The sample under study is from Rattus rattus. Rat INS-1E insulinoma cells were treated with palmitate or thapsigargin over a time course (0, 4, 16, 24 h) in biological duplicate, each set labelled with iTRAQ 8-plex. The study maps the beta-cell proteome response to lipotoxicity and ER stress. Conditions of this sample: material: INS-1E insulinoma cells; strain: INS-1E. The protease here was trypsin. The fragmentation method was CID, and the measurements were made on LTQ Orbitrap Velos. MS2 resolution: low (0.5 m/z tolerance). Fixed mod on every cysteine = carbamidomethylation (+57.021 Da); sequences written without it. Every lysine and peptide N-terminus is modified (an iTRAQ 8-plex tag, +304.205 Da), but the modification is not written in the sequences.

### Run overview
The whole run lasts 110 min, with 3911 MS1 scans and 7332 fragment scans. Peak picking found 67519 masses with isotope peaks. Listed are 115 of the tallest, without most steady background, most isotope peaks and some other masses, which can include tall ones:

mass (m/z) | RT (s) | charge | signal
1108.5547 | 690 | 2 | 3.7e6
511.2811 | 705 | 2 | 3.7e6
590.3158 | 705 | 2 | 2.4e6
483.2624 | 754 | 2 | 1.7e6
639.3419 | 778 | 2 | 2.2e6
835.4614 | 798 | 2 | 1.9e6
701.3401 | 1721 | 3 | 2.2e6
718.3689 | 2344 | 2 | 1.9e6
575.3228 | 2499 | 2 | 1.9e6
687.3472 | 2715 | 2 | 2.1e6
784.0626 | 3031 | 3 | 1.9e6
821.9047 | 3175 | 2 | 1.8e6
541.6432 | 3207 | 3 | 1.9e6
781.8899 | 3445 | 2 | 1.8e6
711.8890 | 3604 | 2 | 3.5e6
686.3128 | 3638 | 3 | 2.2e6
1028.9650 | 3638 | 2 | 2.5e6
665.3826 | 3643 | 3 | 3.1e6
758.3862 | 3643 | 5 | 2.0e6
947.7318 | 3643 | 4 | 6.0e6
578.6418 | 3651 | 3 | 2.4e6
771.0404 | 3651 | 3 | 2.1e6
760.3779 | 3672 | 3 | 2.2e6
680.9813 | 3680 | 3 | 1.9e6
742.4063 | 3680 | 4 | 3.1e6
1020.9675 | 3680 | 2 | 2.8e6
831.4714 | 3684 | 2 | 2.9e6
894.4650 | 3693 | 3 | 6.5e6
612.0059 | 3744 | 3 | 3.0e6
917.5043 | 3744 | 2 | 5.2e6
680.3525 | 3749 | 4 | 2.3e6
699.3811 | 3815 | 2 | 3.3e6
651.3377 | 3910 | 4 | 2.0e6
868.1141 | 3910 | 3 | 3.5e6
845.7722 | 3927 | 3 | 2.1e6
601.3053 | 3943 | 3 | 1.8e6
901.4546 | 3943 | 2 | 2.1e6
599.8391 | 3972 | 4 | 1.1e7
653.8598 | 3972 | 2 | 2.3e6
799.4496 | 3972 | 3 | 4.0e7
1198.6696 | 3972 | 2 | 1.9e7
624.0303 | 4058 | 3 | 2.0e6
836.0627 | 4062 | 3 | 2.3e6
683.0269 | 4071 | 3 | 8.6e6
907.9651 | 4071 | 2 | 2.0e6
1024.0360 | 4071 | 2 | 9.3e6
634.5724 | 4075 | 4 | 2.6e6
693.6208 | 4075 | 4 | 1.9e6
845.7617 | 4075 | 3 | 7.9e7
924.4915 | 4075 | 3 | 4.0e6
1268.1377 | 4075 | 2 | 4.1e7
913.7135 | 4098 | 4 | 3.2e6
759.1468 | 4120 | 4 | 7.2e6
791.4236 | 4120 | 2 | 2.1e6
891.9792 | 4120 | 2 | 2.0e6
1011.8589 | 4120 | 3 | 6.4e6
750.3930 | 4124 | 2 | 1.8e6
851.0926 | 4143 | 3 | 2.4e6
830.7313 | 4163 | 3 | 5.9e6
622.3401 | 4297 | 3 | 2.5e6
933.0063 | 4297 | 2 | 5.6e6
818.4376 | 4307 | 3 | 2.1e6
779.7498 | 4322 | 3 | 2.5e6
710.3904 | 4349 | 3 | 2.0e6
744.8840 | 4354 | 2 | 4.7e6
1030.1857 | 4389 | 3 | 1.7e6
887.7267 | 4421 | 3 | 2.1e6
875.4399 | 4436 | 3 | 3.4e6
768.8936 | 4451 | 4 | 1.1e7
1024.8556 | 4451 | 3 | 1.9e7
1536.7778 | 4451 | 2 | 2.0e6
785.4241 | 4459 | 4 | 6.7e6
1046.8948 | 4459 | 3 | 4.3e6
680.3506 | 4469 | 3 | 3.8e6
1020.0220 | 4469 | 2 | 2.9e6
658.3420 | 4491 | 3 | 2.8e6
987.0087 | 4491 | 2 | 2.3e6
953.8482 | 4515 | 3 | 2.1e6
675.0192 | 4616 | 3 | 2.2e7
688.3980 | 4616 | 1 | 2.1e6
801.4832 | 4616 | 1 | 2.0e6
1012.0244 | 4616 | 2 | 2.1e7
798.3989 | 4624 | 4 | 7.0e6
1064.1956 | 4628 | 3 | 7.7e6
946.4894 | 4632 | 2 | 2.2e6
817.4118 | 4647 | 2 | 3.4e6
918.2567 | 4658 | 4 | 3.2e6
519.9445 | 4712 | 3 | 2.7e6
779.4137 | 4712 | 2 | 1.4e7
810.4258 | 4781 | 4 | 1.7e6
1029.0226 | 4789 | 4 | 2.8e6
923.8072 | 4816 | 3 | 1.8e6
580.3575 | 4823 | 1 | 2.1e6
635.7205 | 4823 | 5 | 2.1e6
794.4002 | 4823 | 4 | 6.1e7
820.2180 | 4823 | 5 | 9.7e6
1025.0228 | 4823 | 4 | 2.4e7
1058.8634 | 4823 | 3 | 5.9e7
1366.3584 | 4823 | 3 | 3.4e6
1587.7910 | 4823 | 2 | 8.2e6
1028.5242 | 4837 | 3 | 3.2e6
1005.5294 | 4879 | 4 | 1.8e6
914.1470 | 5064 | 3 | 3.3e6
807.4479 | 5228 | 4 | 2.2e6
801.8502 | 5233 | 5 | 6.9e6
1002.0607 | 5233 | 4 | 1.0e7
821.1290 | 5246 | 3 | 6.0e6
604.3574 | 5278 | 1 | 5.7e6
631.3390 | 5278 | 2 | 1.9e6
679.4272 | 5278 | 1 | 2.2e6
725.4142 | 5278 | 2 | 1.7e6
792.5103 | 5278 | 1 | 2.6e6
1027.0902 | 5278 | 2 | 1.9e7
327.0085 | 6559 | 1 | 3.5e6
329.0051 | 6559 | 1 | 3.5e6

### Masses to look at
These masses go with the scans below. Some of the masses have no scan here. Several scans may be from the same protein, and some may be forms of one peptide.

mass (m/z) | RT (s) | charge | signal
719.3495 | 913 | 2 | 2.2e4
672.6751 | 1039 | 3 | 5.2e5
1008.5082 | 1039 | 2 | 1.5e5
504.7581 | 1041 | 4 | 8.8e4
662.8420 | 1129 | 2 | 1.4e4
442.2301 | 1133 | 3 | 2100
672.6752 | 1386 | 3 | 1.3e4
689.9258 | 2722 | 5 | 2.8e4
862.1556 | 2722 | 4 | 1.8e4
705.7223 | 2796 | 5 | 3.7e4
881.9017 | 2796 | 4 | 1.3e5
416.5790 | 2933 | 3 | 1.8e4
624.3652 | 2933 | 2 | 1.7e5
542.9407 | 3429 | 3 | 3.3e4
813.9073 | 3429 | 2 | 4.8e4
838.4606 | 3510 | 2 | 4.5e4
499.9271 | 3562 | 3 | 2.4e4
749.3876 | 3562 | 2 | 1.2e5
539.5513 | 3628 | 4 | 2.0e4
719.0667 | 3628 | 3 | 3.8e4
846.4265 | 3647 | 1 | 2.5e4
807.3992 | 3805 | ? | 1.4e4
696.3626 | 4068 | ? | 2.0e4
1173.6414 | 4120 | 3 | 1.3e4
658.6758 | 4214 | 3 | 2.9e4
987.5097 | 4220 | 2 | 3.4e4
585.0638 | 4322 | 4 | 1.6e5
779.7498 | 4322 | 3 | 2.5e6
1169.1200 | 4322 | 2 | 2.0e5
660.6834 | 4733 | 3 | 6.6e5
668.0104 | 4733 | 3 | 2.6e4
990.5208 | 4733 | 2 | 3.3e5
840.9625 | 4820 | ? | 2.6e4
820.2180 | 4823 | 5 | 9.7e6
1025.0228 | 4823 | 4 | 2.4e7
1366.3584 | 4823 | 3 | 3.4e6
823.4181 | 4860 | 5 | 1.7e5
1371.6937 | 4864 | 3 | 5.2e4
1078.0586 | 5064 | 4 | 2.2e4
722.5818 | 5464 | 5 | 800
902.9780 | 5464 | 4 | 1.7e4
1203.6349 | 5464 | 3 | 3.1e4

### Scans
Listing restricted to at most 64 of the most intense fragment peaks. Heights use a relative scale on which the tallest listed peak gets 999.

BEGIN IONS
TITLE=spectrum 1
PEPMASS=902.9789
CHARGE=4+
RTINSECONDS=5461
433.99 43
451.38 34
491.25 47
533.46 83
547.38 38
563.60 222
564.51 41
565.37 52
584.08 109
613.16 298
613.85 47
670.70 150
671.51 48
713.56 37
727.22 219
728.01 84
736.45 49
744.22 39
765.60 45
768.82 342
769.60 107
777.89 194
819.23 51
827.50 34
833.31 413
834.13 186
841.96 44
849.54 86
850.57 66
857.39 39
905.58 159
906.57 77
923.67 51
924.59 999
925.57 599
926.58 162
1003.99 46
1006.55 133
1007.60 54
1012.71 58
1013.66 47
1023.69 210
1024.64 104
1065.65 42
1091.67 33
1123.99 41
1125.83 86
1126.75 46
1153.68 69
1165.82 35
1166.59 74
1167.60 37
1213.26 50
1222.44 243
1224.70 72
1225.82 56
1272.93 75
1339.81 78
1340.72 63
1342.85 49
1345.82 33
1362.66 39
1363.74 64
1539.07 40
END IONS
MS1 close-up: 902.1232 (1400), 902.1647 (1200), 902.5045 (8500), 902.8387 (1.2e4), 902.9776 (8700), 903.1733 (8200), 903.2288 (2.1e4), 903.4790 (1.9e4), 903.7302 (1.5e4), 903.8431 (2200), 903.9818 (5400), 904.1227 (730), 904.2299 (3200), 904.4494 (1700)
Marked peaks:
533.46 b7++
547.38 b2+
565.37 y4+
584.08 b8++
765.60 b4+
905.58 y7+
906.57 y7+ M+1
924.59 b14++
1006.55 y8+
1007.60 y8+ M+1
1065.65 b7+
1123.99 y19++
1166.59 b8+
1167.60 b8+ M+1
1222.44 y21++
1272.93 y22++
1345.82 b10-NH3+
1362.66 b10+
Assignment: LEAFTQATPVPLEFVQQAQSLTPQDYNLR 0.90

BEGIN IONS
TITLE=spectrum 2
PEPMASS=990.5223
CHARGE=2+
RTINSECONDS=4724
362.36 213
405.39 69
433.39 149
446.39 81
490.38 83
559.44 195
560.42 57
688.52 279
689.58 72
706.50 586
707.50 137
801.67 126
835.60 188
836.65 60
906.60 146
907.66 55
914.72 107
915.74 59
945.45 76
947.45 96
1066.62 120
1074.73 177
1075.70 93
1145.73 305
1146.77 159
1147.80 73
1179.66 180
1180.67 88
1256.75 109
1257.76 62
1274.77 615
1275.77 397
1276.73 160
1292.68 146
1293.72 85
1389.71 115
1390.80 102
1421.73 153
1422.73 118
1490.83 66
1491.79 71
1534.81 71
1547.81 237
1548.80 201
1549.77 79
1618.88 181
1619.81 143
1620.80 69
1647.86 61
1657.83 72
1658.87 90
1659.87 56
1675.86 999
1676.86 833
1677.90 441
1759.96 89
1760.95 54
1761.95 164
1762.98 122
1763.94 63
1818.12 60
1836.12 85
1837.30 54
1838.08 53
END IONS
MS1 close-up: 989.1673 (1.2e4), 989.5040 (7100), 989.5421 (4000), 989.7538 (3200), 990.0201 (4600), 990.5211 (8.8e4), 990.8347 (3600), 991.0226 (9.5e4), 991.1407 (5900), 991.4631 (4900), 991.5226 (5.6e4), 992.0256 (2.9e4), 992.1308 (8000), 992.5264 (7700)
Marked peaks:
362.36 b1+
405.39 a2+
433.39 b2+
446.39 y4+
490.38 b3+
559.44 y5+
560.42 y5+ M+1
688.52 y6+
689.58 y6+ M+1
706.50 b5+
707.50 b5+ M+1
801.67 y7+
835.60 b6+
836.65 b6+ M+1
906.60 b7+
907.66 b7+ M+1
914.72 y8+
915.74 y8+ M+1
1066.62 b8+
1074.73 y9+
1075.70 y9+ M+1
1145.73 y10+
1146.77 y10+ M+1
1179.66 b9+
1180.67 b9+ M+1
1256.75 y11-H2O+
1274.77 y11+
1275.77 y11+ M+1
1292.68 b10+
1293.72 b10+ M+1
1389.71 y12+
1390.80 y12+ M+1
1421.73 b11+
1422.73 b11+ M+1
1490.83 y13+
1491.79 y13+ M+1
1534.81 b12+
1547.81 y14+
1548.80 y14+ M+1
1618.88 y15+
1619.81 y15+ M+1
1647.86 b13+
Assignment: GAGTDEACLIEILASR 0.99

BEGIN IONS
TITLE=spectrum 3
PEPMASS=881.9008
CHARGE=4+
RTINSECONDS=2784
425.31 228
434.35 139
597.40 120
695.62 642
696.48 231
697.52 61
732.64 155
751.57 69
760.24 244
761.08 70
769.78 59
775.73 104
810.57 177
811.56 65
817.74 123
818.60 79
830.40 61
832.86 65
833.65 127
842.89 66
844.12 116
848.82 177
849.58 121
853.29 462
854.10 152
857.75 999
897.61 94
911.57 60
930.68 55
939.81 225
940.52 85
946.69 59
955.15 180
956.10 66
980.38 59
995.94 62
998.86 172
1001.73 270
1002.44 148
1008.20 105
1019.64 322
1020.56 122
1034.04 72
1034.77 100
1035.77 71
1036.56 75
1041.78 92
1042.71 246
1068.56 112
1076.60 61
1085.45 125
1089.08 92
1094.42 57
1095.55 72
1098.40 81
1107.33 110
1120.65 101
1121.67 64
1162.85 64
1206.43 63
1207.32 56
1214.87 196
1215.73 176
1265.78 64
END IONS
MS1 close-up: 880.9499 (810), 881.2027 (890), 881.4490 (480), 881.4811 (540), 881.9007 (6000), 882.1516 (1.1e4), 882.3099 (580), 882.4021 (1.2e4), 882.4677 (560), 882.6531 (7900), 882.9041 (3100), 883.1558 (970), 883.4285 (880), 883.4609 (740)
Marked peaks:
425.31 y3+
434.35 b1+
597.40 b2+
695.62 y11++ or y17-H3PO4+++
760.24 y12++
775.73 b11-H3PO4++
810.57 b4+
811.56 b4+ M+1
817.74 y13++
832.86 b12-H3PO4++
857.75 prec-H3PO4++++
897.61 b5+ or b13-H3PO4++
930.68 y15-H2O++
939.81 y15++
946.69 b13++
955.15 b14-H3PO4++
1008.20 y16++
1019.64 b15-H3PO4++
1042.71 y17-H3PO4++
1068.56 b15++ or b7-NH3+
1107.33 y18-H3PO4++
1120.65 y9+
1121.67 y9+ M+1
1265.78 y21-H3PO4++
Assignment: EYVNSTSEES[Phospho]HDEDEIRPVQQQDLHR 0.80; or EYVNSTS[Phospho]EESHDEDEIRPVQQQDLHR 0.10
These differ only in where the modification sits.

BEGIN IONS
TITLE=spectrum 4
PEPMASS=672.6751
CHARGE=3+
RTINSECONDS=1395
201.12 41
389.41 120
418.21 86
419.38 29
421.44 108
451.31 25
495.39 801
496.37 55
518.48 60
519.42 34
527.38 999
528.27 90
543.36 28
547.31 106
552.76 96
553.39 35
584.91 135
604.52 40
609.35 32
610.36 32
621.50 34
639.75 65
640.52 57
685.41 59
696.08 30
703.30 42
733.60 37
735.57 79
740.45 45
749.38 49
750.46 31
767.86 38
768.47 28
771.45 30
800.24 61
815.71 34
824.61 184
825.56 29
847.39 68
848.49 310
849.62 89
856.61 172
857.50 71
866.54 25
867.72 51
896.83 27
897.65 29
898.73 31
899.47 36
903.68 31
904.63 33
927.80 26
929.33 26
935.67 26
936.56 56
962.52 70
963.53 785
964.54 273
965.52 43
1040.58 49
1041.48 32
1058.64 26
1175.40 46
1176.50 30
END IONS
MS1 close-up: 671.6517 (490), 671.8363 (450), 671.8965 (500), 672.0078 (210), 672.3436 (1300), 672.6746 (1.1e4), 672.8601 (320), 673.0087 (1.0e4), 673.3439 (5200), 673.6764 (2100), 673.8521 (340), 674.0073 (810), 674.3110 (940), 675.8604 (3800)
Marked peaks:
418.21 b1+
419.38 b1+ M+1
421.44 y4++
451.31 y1+
527.38 y6++
547.31 b2+
584.91 y7++
604.52 b3+
685.41 y3+
735.57 y10++
824.61 y4-NH3+
825.56 y4-NH3+ M+1
848.49 b5+
849.62 b5+ M+1
963.53 b6+
964.54 b6+ M+1
Assignment: LEGEDDPDRSM[Oxidation]K 0.99

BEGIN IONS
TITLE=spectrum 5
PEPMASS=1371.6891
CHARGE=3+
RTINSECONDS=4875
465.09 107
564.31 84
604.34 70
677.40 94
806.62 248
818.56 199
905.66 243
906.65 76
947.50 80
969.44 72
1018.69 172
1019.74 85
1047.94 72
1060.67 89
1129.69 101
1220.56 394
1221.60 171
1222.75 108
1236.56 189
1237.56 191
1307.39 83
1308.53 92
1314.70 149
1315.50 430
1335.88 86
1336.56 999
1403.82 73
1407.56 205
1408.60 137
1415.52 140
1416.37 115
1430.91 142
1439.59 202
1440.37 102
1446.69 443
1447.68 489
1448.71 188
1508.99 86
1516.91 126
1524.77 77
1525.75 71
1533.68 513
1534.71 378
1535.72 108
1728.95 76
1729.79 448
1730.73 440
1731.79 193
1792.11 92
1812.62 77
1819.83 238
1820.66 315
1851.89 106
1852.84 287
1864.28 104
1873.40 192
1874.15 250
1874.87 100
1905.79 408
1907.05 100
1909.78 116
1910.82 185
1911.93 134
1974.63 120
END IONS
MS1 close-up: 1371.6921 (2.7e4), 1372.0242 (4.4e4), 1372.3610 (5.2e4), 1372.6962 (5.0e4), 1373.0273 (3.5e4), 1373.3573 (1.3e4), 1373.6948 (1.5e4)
Marked peaks:
465.09 b1+
564.31 b2+
604.34 y5+
677.40 b3+
806.62 b4+
818.56 y7+
905.66 b5+
906.65 b5+ M+1
947.50 y8+
1018.69 b6+
1019.74 b6+ M+1
1060.67 y9+
1220.56 y10+
1221.60 y10+ M+1
1403.82 y22++
1446.69 y12+
1447.68 y23++ or b21++
1533.68 y13+
1534.71 y13+ M+1
1729.79 y15+
1730.73 y15+ M+1
1819.83 b27++
1874.87 y16-H2O+
1905.79 b29++
Assignment: CVLEVISDSLSKPSPM[Dioxidation]PVSPECLETLQGDER 0.80

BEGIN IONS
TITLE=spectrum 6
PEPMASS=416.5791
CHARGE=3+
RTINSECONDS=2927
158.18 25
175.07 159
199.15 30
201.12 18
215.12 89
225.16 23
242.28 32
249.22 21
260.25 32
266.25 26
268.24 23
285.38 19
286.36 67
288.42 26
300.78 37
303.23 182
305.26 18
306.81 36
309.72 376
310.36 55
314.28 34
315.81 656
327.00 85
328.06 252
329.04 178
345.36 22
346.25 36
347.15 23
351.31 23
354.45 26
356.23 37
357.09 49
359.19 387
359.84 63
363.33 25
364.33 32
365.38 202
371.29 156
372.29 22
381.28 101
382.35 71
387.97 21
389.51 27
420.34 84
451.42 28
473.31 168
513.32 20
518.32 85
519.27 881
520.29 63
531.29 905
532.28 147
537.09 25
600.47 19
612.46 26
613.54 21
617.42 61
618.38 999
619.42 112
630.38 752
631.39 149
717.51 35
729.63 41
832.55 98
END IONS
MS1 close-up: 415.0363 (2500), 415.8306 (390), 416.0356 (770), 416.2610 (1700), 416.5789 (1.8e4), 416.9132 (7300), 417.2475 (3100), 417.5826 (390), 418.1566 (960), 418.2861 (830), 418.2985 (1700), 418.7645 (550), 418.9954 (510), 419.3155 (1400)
Marked peaks:
175.07 y1+
266.25 y4++
303.23 y2+
309.72 b3++
315.81 y5++
359.19 b4++
365.38 y6++
420.34 b1+
473.31 b6++
519.27 b2+
520.29 b2+ M+1
531.29 y4+
532.28 y4+ M+1
618.38 b3+
619.42 b3+ M+1
630.38 y5+
631.39 y5+ M+1
717.51 b4+
832.55 b5+
Assignment: DVVVDIQR 0.99

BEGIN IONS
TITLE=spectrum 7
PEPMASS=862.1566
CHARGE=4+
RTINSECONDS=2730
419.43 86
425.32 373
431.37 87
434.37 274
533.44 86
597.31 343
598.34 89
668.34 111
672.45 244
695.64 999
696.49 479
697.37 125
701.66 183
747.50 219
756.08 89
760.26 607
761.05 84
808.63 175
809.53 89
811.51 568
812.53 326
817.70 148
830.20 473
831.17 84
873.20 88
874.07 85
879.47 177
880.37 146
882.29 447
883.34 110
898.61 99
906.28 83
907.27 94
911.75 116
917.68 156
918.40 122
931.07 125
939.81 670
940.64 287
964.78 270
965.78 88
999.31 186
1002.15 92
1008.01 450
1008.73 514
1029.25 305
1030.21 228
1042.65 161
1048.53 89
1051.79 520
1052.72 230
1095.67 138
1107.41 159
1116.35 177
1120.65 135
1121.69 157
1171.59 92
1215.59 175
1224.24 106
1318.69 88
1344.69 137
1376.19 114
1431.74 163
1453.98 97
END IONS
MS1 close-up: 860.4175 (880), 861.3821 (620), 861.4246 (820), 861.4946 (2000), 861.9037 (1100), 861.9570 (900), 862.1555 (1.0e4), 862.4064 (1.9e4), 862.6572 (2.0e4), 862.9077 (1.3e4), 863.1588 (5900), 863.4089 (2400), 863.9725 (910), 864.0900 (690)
Marked peaks:
425.32 y3+
434.37 b1+
597.31 b2+
598.34 b2+ M+1
668.34 y5+
695.64 y11++
701.66 y17+++
760.26 y12++
808.63 y13-H2O++ or b18+++
811.51 b4+
812.53 b4+ M+1
817.70 y13++
879.47 y22+++
882.29 y14++
907.27 b13++
917.68 y23+++
939.81 y15++
964.78 b14++
1008.01 y16++
1029.25 b15++
1051.79 y17++
1116.35 y18++
1120.65 y9+
1215.59 b8+
1224.24 y20++
1344.69 b9+
1431.74 b10+
1453.98 b22++
Assignment: EYVN[Deamidated]STSEESHDEDEIRPVQQQDLHR 0.95

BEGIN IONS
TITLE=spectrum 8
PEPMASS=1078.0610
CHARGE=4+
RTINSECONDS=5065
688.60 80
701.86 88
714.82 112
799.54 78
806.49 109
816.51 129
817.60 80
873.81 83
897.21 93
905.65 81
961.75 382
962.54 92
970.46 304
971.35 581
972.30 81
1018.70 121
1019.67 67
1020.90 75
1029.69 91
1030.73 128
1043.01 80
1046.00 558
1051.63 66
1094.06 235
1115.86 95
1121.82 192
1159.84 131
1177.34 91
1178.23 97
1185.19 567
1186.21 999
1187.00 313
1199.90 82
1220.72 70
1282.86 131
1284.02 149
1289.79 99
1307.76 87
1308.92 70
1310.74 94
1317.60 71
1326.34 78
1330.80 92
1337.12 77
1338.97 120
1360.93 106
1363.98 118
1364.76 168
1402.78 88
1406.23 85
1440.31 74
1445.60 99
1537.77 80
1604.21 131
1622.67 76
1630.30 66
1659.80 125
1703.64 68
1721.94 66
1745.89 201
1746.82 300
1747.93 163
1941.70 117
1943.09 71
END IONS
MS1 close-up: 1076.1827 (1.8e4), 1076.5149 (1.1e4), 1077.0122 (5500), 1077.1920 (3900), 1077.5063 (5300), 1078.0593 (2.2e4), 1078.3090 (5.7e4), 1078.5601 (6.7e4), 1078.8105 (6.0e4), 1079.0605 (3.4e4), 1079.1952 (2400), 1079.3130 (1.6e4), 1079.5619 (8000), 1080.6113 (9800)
Marked peaks:
688.60 y6+
799.54 y7-NH3+
806.49 b4+
816.51 y7+
817.60 y7+ M+1
873.81 y15++
905.65 b5+
970.46 b12++
1018.70 b6+
1019.67 b6+ M+1
1030.73 y9+
1159.84 y10+
1220.72 b8+
1282.86 b18++
1289.79 b9-H2O+
1307.76 b9+
1308.92 b9+ M+1
1326.34 b19++
1402.78 b10-H2O+
1445.60 y23++
1745.89 y15+
Assignment: CVLEVISDSLSKPSPM[Oxidation]PVSPECLETLQGDERVL 0.60; or CVLEVISDSLSKP[Oxidation]SPMPVSPECLETLQGDERVL 0.15; or CVLEVISDSLSKPSP[Oxidation]MPVSPECLETLQGDERVL 0.15
These differ only in where the modification sits.

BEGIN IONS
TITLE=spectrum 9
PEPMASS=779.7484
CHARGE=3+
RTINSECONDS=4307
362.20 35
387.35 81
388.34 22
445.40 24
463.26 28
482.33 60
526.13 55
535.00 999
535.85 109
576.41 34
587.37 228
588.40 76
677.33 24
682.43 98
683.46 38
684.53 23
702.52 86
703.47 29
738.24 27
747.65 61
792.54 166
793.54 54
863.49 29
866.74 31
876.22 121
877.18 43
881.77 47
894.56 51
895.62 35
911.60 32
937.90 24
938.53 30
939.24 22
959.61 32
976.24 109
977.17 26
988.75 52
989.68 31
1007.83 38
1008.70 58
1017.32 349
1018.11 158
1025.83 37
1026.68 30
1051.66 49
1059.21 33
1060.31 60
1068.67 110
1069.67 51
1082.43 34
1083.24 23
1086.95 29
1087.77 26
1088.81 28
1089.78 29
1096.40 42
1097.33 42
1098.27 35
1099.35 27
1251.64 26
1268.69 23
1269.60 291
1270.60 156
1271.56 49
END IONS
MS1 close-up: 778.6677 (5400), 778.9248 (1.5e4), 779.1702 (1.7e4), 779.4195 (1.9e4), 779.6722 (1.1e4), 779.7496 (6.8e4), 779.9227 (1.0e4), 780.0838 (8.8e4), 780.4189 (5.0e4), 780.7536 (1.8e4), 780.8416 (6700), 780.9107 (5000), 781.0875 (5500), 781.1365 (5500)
Marked peaks:
362.20 b1+
387.35 y3+
388.34 y3+ M+1
445.40 b2-H2O+
535.00 y9++
576.41 b3+
587.37 y5+
588.40 y5+ M+1
702.52 y6+
703.47 y6+ M+1
792.54 b5+
793.54 b5+ M+1
863.49 b6+
876.22 b14++
911.60 b15++
976.24 b16++
988.75 y18++
1051.66 y9-NH3+
1068.67 y9+
1069.67 y9+ M+1
1251.64 b10-H2O+
1269.60 b10+
1270.60 b10+ M+1
Assignment: GTITDASGFDPLRDAEVLR 0.99

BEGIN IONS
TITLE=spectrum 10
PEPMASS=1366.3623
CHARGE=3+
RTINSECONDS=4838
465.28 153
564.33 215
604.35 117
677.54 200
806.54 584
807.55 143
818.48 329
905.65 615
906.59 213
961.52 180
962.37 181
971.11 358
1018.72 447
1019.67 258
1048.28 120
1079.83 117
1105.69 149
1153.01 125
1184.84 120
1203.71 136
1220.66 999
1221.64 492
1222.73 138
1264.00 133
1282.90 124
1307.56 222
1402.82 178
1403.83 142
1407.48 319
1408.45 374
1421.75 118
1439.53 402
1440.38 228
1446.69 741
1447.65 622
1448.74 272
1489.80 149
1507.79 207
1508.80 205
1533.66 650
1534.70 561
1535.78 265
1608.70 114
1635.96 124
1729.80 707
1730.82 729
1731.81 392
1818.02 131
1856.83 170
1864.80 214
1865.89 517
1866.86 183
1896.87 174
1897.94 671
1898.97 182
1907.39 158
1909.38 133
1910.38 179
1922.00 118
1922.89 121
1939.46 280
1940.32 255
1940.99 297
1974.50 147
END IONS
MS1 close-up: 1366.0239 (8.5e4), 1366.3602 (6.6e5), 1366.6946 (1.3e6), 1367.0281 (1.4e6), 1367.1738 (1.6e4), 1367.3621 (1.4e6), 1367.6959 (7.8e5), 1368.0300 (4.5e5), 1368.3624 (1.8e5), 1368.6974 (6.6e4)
Marked peaks:
465.28 b1+
564.33 b2+
604.35 y5+
677.54 b3+
806.54 b4+
807.55 b4+ M+1
818.48 y7+
905.65 b5+
906.59 b5+ M+1
1018.72 b6+
1019.67 b6+ M+1
1079.83 y19++
1105.69 b7+
1184.84 b16++
1203.71 y10-NH3+ or b8-NH3+
1220.66 y10+
1221.64 y10+ M+1
1282.90 b18++
1307.56 b9+
1402.82 b10-H2O+
1403.83 b10-H2O+ M+1
1439.53 y23++ or b21++
1446.69 y12+
1447.65 y12+ M+1
1489.80 b11-H2O+
1507.79 b11+
1508.80 b11+ M+1
1533.66 y13+
1534.70 y13+ M+1
1729.80 y15+
1730.82 y15+ M+1
1897.94 b29++
Assignment: CVLEVISDSLSKPSPM[Oxidation]PVSPECLETLQGDER 0.99

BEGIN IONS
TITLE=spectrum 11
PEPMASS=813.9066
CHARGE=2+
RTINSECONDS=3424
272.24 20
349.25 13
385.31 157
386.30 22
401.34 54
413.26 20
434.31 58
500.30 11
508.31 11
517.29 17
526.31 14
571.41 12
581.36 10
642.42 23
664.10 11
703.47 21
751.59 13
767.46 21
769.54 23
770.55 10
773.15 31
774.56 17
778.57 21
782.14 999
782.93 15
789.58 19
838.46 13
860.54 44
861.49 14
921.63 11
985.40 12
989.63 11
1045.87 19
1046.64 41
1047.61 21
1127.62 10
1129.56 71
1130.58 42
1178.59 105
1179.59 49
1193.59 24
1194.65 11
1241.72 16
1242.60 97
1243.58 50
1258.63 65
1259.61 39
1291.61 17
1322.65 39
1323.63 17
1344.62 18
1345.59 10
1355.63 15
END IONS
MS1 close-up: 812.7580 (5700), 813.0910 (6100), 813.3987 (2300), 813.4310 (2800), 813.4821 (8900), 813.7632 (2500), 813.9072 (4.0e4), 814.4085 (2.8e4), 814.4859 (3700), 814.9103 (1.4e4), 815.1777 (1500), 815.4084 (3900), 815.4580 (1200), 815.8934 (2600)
Marked peaks:
272.24 y2+
385.31 y3+
386.30 y3+ M+1
434.31 b1+
500.30 y4+
571.41 y5+
642.42 y6+
767.46 b4+
860.54 y8+
861.49 y8+ M+1
1046.64 y10+
1047.61 y10+ M+1
1127.62 b8+
1193.59 y11+
1194.65 y11+ M+1
1242.60 b9+
1243.58 b9+ M+1
Assignment: EM[Oxidation]GEAFAADIPR 0.99

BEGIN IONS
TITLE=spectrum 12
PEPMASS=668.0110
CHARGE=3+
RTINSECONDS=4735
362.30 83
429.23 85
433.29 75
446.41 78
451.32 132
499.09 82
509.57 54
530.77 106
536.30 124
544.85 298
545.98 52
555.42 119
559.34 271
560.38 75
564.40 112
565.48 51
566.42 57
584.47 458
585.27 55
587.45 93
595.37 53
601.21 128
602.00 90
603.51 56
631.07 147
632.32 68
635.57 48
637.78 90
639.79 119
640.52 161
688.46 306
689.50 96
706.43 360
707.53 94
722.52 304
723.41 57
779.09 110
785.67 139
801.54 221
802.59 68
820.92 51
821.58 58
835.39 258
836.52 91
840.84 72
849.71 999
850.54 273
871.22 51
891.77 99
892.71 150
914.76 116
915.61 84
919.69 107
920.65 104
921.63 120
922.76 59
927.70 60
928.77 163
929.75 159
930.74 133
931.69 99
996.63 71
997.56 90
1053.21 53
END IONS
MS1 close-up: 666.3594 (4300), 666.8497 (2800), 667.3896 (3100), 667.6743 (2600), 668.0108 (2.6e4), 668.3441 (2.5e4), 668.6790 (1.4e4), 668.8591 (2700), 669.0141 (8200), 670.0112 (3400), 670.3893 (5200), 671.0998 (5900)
Compared with scan 2, this peptide measures about 21.98 Da heavier. The peaks in common include that scan's b1+, b2+, y4+, y5+, y6+ and y7+.
Marked peaks:
362.30 b1+
429.23 y4-NH3+ or b6++
433.29 b2+
446.41 y4+
544.85 b8++
559.34 y5+
560.38 y5+ M+1
601.21 b9++
637.78 y11++
688.46 y6+
689.50 y6+ M+1
706.43 y12++
722.52 b11++
779.09 b12++
785.67 y14++
801.54 y7+
802.59 y7+ M+1
820.92 y15++
835.39 b13++
871.22 b14++
914.76 y8+ or b15++
Assignment: GAGTDEACLIEILASR and a sodium ion in place of a proton (+21.982 Da), position not fixed by the fragments 0.90

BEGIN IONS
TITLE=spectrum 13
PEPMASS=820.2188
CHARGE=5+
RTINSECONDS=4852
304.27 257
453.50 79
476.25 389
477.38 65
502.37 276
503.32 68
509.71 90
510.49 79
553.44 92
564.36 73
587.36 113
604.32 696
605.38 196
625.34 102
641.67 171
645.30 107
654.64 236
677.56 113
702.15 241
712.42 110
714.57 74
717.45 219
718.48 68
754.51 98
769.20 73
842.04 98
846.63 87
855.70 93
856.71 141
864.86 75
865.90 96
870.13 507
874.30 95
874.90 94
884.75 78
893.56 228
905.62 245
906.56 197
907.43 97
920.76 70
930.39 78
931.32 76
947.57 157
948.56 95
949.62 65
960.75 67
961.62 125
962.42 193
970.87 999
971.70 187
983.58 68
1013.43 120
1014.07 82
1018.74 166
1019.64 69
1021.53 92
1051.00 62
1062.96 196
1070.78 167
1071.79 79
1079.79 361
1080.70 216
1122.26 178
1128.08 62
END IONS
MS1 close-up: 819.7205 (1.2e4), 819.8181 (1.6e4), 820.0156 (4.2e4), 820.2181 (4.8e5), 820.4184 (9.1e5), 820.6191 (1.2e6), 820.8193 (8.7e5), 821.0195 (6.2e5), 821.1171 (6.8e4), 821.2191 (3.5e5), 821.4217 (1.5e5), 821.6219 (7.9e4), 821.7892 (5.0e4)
Same neutral mass as scan 10, at another charge and at about the same time. Recurring here: scan 10's b2+, b3+, b5+, b6+, y5+ and y19++.
Marked peaks:
304.27 y2+
476.25 y4+
477.38 y4+ M+1
564.36 b2+
587.36 y5-NH3+
604.32 y5+
605.38 y5+ M+1
677.56 b3+
717.45 y6+
718.48 y6+ M+1
905.62 b5+
947.57 y8+
948.56 y8+ M+1
970.87 b12++
1018.74 b6+
1019.64 b6+ M+1
1062.96 b14++
1070.78 y19-H2O++
1079.79 y19++
Assignment: CVLEVISDSLSKPSPM[Oxidation]PVSPECLETLQGDER 0.90

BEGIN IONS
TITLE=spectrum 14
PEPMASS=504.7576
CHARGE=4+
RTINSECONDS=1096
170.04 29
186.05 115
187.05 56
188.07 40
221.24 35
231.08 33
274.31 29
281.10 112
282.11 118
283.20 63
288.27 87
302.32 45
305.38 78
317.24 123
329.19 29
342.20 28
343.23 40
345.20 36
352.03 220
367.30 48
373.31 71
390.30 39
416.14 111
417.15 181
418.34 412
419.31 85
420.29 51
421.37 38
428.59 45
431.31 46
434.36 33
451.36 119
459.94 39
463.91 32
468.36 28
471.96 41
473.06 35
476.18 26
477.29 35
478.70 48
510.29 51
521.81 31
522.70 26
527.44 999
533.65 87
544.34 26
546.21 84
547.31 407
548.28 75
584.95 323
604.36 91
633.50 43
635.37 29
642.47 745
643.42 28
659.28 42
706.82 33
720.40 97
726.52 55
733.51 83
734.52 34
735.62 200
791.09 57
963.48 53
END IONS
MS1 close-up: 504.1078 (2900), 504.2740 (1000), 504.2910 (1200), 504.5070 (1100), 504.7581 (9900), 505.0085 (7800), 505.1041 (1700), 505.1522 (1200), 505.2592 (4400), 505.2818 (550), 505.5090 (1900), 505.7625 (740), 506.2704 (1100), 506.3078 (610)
The same neutral mass as scan 4, in a different charge state, but 5 min earlier. Shared peaks include that scan's b1+, b2+, b3+, b6+, y1+, y6++, y7++ and y10++.
Marked peaks:
343.23 y3++
352.03 y6+++
418.34 b1+
419.31 b1+ M+1
434.36 y1-NH3+
451.36 y1+
527.44 y6++
533.65 y11+++
547.31 b2+
548.28 b2+ M+1
584.95 y7++
604.36 b3+
642.47 y8++
733.51 b4+
734.52 b4+ M+1
735.62 y10++
963.48 b6+
Assignment: LEGEDDPDRSM[Oxidation]K 0.99

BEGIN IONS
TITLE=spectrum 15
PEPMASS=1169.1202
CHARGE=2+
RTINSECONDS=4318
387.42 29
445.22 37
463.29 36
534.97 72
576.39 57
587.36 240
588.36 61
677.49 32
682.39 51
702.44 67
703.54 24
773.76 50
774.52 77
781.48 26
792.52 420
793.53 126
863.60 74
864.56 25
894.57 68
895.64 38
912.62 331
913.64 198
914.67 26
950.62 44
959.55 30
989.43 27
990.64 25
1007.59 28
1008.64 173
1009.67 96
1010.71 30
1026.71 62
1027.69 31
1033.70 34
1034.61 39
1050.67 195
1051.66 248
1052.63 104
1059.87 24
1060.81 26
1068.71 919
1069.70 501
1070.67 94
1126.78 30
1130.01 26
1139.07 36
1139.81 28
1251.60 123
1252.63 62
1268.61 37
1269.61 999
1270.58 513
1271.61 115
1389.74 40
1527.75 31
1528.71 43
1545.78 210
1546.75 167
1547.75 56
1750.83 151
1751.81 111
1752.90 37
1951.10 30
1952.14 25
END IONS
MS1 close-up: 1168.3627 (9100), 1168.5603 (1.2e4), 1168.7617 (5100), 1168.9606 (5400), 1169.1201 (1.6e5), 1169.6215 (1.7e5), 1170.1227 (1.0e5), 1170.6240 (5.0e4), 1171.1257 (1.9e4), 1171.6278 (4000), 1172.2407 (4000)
The same neutral mass as scan 9, at another charge and at about the same time. Recurring here: that scan's b5+, b6+, b10+, y3+, y5+, y6+, y9+ and y9++.
Marked peaks:
387.42 y3+
445.22 b2-H2O+
463.29 b2+
534.97 y9++
576.39 b3+
587.36 y5+
588.36 y5+ M+1
677.49 b4+
702.44 y6+
703.54 y6+ M+1
774.52 b5-H2O+
792.52 b5+
793.53 b5+ M+1
863.60 b6+
864.56 b6+ M+1
950.62 b7+
989.43 b8-H2O+
1007.59 b8+
1050.67 y9-H2O+
1051.66 y9-NH3+
1052.63 y9-NH3+ M+1
1068.71 y9+
1069.70 y9+ M+1
1251.60 b10-H2O+
1252.63 b10-H2O+ M+1
1269.61 b10+
1270.58 b10+ M+1
1527.75 y14-H2O+
1528.71 y14-NH3+
1545.78 y14+
1546.75 y14+ M+1
1750.83 b14+
1751.81 b14+ M+1
1951.10 b16+
1952.14 b16+ M+1
Assignment: GTITDASGFDPLRDAEVLR 0.99

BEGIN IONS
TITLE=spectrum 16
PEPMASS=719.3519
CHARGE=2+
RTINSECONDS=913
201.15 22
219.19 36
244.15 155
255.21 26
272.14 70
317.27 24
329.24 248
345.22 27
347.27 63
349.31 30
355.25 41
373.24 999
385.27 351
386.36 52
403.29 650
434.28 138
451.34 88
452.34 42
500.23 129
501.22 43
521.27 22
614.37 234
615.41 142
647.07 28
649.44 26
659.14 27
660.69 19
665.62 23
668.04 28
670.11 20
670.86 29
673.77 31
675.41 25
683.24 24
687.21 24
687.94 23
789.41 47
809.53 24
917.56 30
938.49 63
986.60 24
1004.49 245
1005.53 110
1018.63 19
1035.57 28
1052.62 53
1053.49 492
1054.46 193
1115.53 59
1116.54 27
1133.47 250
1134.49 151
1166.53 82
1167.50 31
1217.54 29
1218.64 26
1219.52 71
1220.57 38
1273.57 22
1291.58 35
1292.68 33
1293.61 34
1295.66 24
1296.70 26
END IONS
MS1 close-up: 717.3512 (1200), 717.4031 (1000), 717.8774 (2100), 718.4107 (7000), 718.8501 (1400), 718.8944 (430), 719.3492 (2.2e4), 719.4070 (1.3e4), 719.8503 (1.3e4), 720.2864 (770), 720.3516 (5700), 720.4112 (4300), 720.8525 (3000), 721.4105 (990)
Marked peaks:
255.21 y2-NH3+
272.14 y2+
385.27 y3+
386.36 y3+ M+1
434.28 b1+
500.23 y4+
501.22 y4+ M+1
521.27 b2+
649.44 b3+
789.41 y6+
809.53 b4+
917.56 y7+
938.49 b5+
1004.49 y8+
1005.53 y8+ M+1
1035.57 b6-H2O+
1053.49 b6+
1054.46 b6+ M+1
1166.53 b7+
1167.50 b7+ M+1
Assignment: ESQCEDIPR 0.99

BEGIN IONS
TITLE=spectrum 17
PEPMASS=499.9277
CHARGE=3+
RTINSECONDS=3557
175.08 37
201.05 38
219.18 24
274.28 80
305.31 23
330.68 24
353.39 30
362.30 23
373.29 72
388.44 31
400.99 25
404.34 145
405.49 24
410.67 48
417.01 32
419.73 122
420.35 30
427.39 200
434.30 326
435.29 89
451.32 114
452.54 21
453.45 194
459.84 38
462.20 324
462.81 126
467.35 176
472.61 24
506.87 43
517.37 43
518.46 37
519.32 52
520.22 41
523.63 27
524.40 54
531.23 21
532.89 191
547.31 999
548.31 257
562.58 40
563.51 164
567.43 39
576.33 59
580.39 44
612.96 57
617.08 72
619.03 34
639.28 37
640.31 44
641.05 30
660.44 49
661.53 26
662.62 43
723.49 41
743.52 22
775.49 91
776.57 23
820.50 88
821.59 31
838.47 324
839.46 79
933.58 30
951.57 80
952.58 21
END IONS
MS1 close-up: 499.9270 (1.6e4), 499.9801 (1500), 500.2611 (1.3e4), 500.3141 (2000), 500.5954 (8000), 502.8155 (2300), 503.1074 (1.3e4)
Marked peaks:
274.28 y2+
388.44 y6++
404.34 b1+
405.49 b1+ M+1
419.73 b5++
434.30 y3+
435.29 y3+ M+1
462.20 y7++
467.35 b6-H2O++
519.32 b2+
532.89 b7++
547.31 y4+
548.31 y4+ M+1
576.33 b3+
612.96 b8++
660.44 y5+
661.53 y5+ M+1
723.49 b4+
775.49 y6+
776.57 y6+ M+1
820.50 b5-H2O+
821.59 b5-H2O+ M+1
838.47 b5+
839.46 b5+ M+1
933.58 b6-H2O+
951.57 b6+
952.58 b6+ M+1
Assignment: VDGM[Oxidation]DILCVR 0.99

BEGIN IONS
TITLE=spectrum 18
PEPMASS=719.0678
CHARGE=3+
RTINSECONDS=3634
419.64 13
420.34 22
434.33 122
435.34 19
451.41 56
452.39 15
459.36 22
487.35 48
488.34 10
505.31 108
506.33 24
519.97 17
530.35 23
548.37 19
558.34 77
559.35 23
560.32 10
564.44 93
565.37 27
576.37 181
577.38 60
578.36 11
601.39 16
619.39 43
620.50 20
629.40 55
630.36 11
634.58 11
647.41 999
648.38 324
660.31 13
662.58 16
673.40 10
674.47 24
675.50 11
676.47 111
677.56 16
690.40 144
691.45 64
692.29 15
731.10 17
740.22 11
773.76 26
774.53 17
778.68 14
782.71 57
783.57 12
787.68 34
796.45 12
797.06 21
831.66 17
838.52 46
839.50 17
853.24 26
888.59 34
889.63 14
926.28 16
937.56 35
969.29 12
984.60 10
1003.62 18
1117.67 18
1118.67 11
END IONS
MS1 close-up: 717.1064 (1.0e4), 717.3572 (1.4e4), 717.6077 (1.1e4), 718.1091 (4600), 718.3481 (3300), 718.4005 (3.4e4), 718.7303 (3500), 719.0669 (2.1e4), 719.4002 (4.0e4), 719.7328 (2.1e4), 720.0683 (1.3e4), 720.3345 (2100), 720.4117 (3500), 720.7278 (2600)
Marked peaks:
434.33 y1-NH3+
435.34 y1-NH3+ M+1
451.41 y1+
452.39 y1+ M+1
558.34 b3-H2O+
576.37 b3+
629.40 b4-H2O+
630.36 b4-H2O+ M+1
647.41 b4+
648.38 b4+ M+1
690.40 y4-H2O+
853.24 b15++
888.59 b7+
889.63 b7+ M+1
Assignment: LGTASPGNDSSRLGSK 0.90

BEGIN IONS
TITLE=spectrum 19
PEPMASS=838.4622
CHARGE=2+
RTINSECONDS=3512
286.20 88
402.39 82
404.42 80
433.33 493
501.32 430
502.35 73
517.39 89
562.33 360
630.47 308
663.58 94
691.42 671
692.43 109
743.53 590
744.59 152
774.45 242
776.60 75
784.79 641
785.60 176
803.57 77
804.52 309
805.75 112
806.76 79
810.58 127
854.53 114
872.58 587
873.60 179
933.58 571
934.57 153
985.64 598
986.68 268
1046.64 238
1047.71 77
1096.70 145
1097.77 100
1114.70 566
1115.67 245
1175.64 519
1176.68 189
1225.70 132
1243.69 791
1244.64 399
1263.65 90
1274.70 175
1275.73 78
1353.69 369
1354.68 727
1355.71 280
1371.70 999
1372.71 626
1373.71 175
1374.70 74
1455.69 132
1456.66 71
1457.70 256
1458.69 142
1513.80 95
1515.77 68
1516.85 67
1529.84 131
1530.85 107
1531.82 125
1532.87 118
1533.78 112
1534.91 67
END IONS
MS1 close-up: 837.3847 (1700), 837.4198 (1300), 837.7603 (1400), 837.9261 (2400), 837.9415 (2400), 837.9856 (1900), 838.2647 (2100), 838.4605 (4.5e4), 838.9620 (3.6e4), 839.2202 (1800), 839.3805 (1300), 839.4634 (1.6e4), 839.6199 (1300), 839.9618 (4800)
Marked peaks:
286.20 y2-NH3+
402.39 y3+
433.33 b1+
501.32 y4+
502.35 y4+ M+1
562.33 b2+
630.47 y5+
691.42 b3+
692.43 b3+ M+1
743.53 y6+
744.59 y6+ M+1
776.60 a4+
804.52 b4+
854.53 y7-H2O+
872.58 y7+
873.60 y7+ M+1
933.58 b5+
934.57 b5+ M+1
985.64 y8+
986.68 y8+ M+1
1046.64 b6+
1047.71 b6+ M+1
1096.70 y9-H2O+
1097.77 y9-H2O+ M+1
1114.70 y9+
1115.67 y9+ M+1
1175.64 b7+
1176.68 b7+ M+1
1225.70 y10-H2O+
1243.69 y10+
1244.64 y10+ M+1
1274.70 b8+
1275.73 b8+ M+1
Assignment: QEEIEIEVVQR 0.99

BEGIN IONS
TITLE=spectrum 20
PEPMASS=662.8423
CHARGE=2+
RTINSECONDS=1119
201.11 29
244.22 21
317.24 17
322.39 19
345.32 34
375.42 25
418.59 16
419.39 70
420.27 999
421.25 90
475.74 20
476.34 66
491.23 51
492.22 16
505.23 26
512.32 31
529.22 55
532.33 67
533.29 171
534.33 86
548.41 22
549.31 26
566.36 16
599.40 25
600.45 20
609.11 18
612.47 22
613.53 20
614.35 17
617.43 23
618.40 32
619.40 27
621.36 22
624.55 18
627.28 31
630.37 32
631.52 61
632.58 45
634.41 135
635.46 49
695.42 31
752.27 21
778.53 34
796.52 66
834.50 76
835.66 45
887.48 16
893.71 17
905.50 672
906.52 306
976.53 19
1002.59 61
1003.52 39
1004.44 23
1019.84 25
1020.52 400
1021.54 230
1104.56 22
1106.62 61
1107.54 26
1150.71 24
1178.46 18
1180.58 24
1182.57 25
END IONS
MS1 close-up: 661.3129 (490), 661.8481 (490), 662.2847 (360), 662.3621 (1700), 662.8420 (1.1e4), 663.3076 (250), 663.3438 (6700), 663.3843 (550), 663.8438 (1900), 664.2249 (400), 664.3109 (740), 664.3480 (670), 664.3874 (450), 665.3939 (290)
Marked peaks:
420.27 b1+
421.25 b1+ M+1
491.23 b2+
492.22 b2+ M+1
512.32 y4-NH3+
529.22 y4+
548.41 b3+
612.47 y5-H2O+
630.37 y5+
695.42 b4+
778.53 b5-H2O+
796.52 b5+
834.50 y7+
835.66 y7+ M+1
887.48 y8-H2O+
905.50 y8+
906.52 y8+ M+1
1150.71 b8+
Assignment: N[Deamidated]AGFTPQER 0.99

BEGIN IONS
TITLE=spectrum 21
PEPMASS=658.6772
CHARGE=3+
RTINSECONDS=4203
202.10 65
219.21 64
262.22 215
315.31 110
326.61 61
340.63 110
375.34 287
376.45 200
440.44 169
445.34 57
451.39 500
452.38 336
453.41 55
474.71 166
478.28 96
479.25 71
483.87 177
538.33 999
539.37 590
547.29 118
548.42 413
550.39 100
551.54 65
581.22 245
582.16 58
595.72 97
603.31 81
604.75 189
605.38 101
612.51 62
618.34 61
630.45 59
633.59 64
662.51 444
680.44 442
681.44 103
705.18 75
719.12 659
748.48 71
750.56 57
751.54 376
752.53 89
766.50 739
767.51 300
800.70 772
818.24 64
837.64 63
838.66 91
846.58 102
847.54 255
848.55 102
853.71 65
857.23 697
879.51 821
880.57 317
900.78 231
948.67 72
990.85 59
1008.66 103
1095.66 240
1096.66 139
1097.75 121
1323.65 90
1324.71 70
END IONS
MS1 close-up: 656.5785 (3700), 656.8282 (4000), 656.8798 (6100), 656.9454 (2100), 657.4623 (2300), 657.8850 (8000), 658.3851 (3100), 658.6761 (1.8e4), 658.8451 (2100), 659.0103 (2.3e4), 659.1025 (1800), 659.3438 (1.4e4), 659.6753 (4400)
Marked peaks:
262.22 y2+
375.34 y3+
440.44 y7++
483.87 b6++
538.33 y4+
548.42 y9++ or b7++
581.22 b2+
582.16 b2+ M+1
604.75 b8++
612.51 y10++
633.59 y5-H2O+
662.51 b9++
680.44 b3+
681.44 b3+ M+1
719.12 b10++
748.48 y6-H2O+
751.54 b4+
752.53 b4+ M+1
766.50 y6+
767.51 y6+ M+1
800.70 b11++
857.23 b12++
879.51 b5+ or y7+
900.78 b13++
948.67 b6-H2O+
1008.66 y8+
1095.66 y9+ or b7+
1323.65 b9+
1324.71 b9+ M+1
Assignment: M[Oxidation]EVAQSELDIYLSR 0.99

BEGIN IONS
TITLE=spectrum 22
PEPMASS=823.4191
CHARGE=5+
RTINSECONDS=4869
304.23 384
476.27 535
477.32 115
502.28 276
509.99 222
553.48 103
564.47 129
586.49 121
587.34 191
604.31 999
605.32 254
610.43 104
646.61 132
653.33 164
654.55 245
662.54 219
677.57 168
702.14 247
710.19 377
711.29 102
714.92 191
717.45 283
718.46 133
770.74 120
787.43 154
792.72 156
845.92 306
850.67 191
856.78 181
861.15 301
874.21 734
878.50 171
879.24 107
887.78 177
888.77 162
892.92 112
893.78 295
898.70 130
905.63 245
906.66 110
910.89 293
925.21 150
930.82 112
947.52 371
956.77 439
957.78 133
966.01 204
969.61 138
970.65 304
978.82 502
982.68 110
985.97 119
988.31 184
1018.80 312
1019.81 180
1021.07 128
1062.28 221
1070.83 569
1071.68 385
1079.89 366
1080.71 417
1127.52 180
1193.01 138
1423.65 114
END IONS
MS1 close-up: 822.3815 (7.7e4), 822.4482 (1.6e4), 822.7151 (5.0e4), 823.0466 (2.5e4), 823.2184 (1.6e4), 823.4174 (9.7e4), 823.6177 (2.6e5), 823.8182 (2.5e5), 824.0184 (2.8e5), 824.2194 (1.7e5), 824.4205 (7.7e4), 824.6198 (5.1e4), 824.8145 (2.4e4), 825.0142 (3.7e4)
Marked peaks: none
Assignment: none found

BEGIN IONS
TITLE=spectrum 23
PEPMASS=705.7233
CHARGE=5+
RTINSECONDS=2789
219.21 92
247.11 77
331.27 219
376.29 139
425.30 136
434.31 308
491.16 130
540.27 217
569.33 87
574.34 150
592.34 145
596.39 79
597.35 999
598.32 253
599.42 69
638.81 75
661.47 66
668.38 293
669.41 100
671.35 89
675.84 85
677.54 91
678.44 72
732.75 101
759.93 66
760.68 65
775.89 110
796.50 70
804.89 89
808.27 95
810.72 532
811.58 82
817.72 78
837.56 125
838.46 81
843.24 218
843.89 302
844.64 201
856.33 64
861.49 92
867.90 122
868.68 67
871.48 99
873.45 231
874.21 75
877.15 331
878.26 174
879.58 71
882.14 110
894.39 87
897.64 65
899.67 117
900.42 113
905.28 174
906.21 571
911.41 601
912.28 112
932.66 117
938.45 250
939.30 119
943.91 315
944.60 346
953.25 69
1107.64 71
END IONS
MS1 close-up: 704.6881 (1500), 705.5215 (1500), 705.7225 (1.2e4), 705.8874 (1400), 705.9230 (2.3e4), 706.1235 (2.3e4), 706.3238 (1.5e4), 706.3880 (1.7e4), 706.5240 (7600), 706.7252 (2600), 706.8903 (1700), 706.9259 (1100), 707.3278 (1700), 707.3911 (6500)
Marked peaks:
425.30 y3+
434.31 b1+
540.27 y4+
569.33 a2+
597.35 b2+
598.32 b2+ M+1
668.38 y5+
669.41 y5+ M+1
759.93 y12++
796.50 y6+
810.72 y20-H3PO4+++
817.72 y13++
843.24 y20+++
867.90 b19+++
877.15 y21+++
879.58 b5-H2O+
882.14 y14++ or b12++
906.21 y22+++
911.41 y23-H3PO4+++
943.91 y23+++
Assignment: EYVNSTS[Phospho]EESHDEDEIRPVQQQDLHR 0.50; or EYVNS[Phospho]TSEESHDEDEIRPVQQQDLHR 0.20; or EYVNSTSEES[Phospho]HDEDEIRPVQQQDLHR 0.15; or EYVNST[Phospho]SEESHDEDEIRPVQQQDLHR 0.05
These differ only in where the modification sits.

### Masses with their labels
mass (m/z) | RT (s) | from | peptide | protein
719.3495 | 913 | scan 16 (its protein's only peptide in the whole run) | ESQCEDIPR | Srfbp1 (rests on one peptide)
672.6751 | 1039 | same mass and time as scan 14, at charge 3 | LEGEDDPDRSM[Oxidation]K | Chga
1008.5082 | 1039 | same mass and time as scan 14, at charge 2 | LEGEDDPDRSM[Oxidation]K | Chga
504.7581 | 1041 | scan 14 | LEGEDDPDRSM[Oxidation]K | Chga
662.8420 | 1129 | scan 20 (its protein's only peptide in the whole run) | N[Deamidated]AGFTPQER | Apex1 (rests on one peptide)
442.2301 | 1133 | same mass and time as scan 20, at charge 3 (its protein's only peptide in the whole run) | N[Deamidated]AGFTPQER | Apex1 (rests on one peptide)
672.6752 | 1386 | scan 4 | LEGEDDPDRSM[Oxidation]K | Chga
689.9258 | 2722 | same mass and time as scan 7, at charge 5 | EYVN[Deamidated]STSEESHDEDEIRPVQQQDLHR | Atad1
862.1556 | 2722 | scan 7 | EYVN[Deamidated]STSEESHDEDEIRPVQQQDLHR | Atad1
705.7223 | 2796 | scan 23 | EYVNSTS[Phospho]EESHDEDEIRPVQQQDLHR (site uncertain) | Atad1
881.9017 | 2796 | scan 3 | EYVNSTSEES[Phospho]HDEDEIRPVQQQDLHR (site uncertain) | Atad1
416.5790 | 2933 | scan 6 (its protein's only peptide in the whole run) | DVVVDIQR | Nudc (rests on one peptide)
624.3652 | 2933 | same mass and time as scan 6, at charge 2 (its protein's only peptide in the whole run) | DVVVDIQR | Nudc (rests on one peptide)
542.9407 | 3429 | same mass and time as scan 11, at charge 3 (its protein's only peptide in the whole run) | EM[Oxidation]GEAFAADIPR | a variant or close relative of Ap2a2 (rests on one peptide)
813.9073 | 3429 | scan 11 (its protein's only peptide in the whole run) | EM[Oxidation]GEAFAADIPR | a variant or close relative of Ap2a2 (rests on one peptide)
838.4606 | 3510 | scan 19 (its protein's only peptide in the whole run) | QEEIEIEVVQR | Flot2 (rests on one peptide)
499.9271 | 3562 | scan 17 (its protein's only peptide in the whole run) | VDGM[Oxidation]DILCVR | Pdha1 (rests on one peptide)
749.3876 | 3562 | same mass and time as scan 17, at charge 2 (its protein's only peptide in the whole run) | VDGM[Oxidation]DILCVR | Pdha1 (rests on one peptide)
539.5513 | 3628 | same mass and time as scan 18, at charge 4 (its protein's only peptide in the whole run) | LGTASPGNDSSRLGSK | RCG30831 (A6ITH6) (rests on one peptide)
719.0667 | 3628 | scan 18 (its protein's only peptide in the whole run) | LGTASPGNDSSRLGSK | RCG30831 (A6ITH6) (rests on one peptide)
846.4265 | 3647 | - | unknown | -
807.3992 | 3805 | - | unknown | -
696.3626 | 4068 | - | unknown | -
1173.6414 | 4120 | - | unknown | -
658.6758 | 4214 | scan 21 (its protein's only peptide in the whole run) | M[Oxidation]EVAQSELDIYLSR | Smc4 (rests on one peptide)
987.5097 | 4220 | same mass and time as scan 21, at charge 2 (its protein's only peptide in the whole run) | M[Oxidation]EVAQSELDIYLSR | Smc4 (rests on one peptide)
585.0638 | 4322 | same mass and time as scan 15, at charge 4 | GTITDASGFDPLRDAEVLR | Anxa11
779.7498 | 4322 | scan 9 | GTITDASGFDPLRDAEVLR | Anxa11
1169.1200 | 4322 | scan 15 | GTITDASGFDPLRDAEVLR | Anxa11
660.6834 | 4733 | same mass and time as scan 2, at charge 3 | GAGTDEACLIEILASR | Anxa11
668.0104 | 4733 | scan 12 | GAGTDEACLIEILASR with a sodium ion in place of a proton (+21.982 Da); the site is not settled | Anxa11
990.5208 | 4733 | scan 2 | GAGTDEACLIEILASR | Anxa11
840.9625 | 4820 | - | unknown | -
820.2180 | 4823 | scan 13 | CVLEVISDSLSKPSPM[Oxidation]PVSPECLETLQGDER | Chga
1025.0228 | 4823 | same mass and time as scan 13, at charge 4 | CVLEVISDSLSKPSPM[Oxidation]PVSPECLETLQGDER | Chga
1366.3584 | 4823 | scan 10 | CVLEVISDSLSKPSPM[Oxidation]PVSPECLETLQGDER | Chga
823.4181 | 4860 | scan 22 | unknown | -
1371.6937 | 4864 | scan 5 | CVLEVISDSLSKPSPM[Dioxidation]PVSPECLETLQGDER (uncertain) | Chga, if the peptide is right
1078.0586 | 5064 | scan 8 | CVLEVISDSLSKPSPM[Oxidation]PVSPECLETLQGDERVL (site uncertain) | Chga
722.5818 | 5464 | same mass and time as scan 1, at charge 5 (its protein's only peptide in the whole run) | LEAFTQATPVPLEFVQQAQSLTPQDYNLR | Prrc1 (rests on one peptide)
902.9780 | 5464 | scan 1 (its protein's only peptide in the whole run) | LEAFTQATPVPLEFVQQAQSLTPQDYNLR | Prrc1 (rests on one peptide)
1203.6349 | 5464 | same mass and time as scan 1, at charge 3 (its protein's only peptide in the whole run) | LEAFTQATPVPLEFVQQAQSLTPQDYNLR | Prrc1 (rests on one peptide)

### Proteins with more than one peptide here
- Scans 2, 9, 12 and 15: 2 peptides of Annexin (Anxa11, F7FLB7, Rattus norvegicus). These scans cover residues 293-311 and 388-403 of its 606 residues.
- Scans 4, 8, 10, 13 and 14: 3 peptides of Chromogranin-A (Chga, P10354, Rattus norvegicus). These scans cover residues 35-67 and 377-388 of its 466 residues. Scan 5 may belong here too.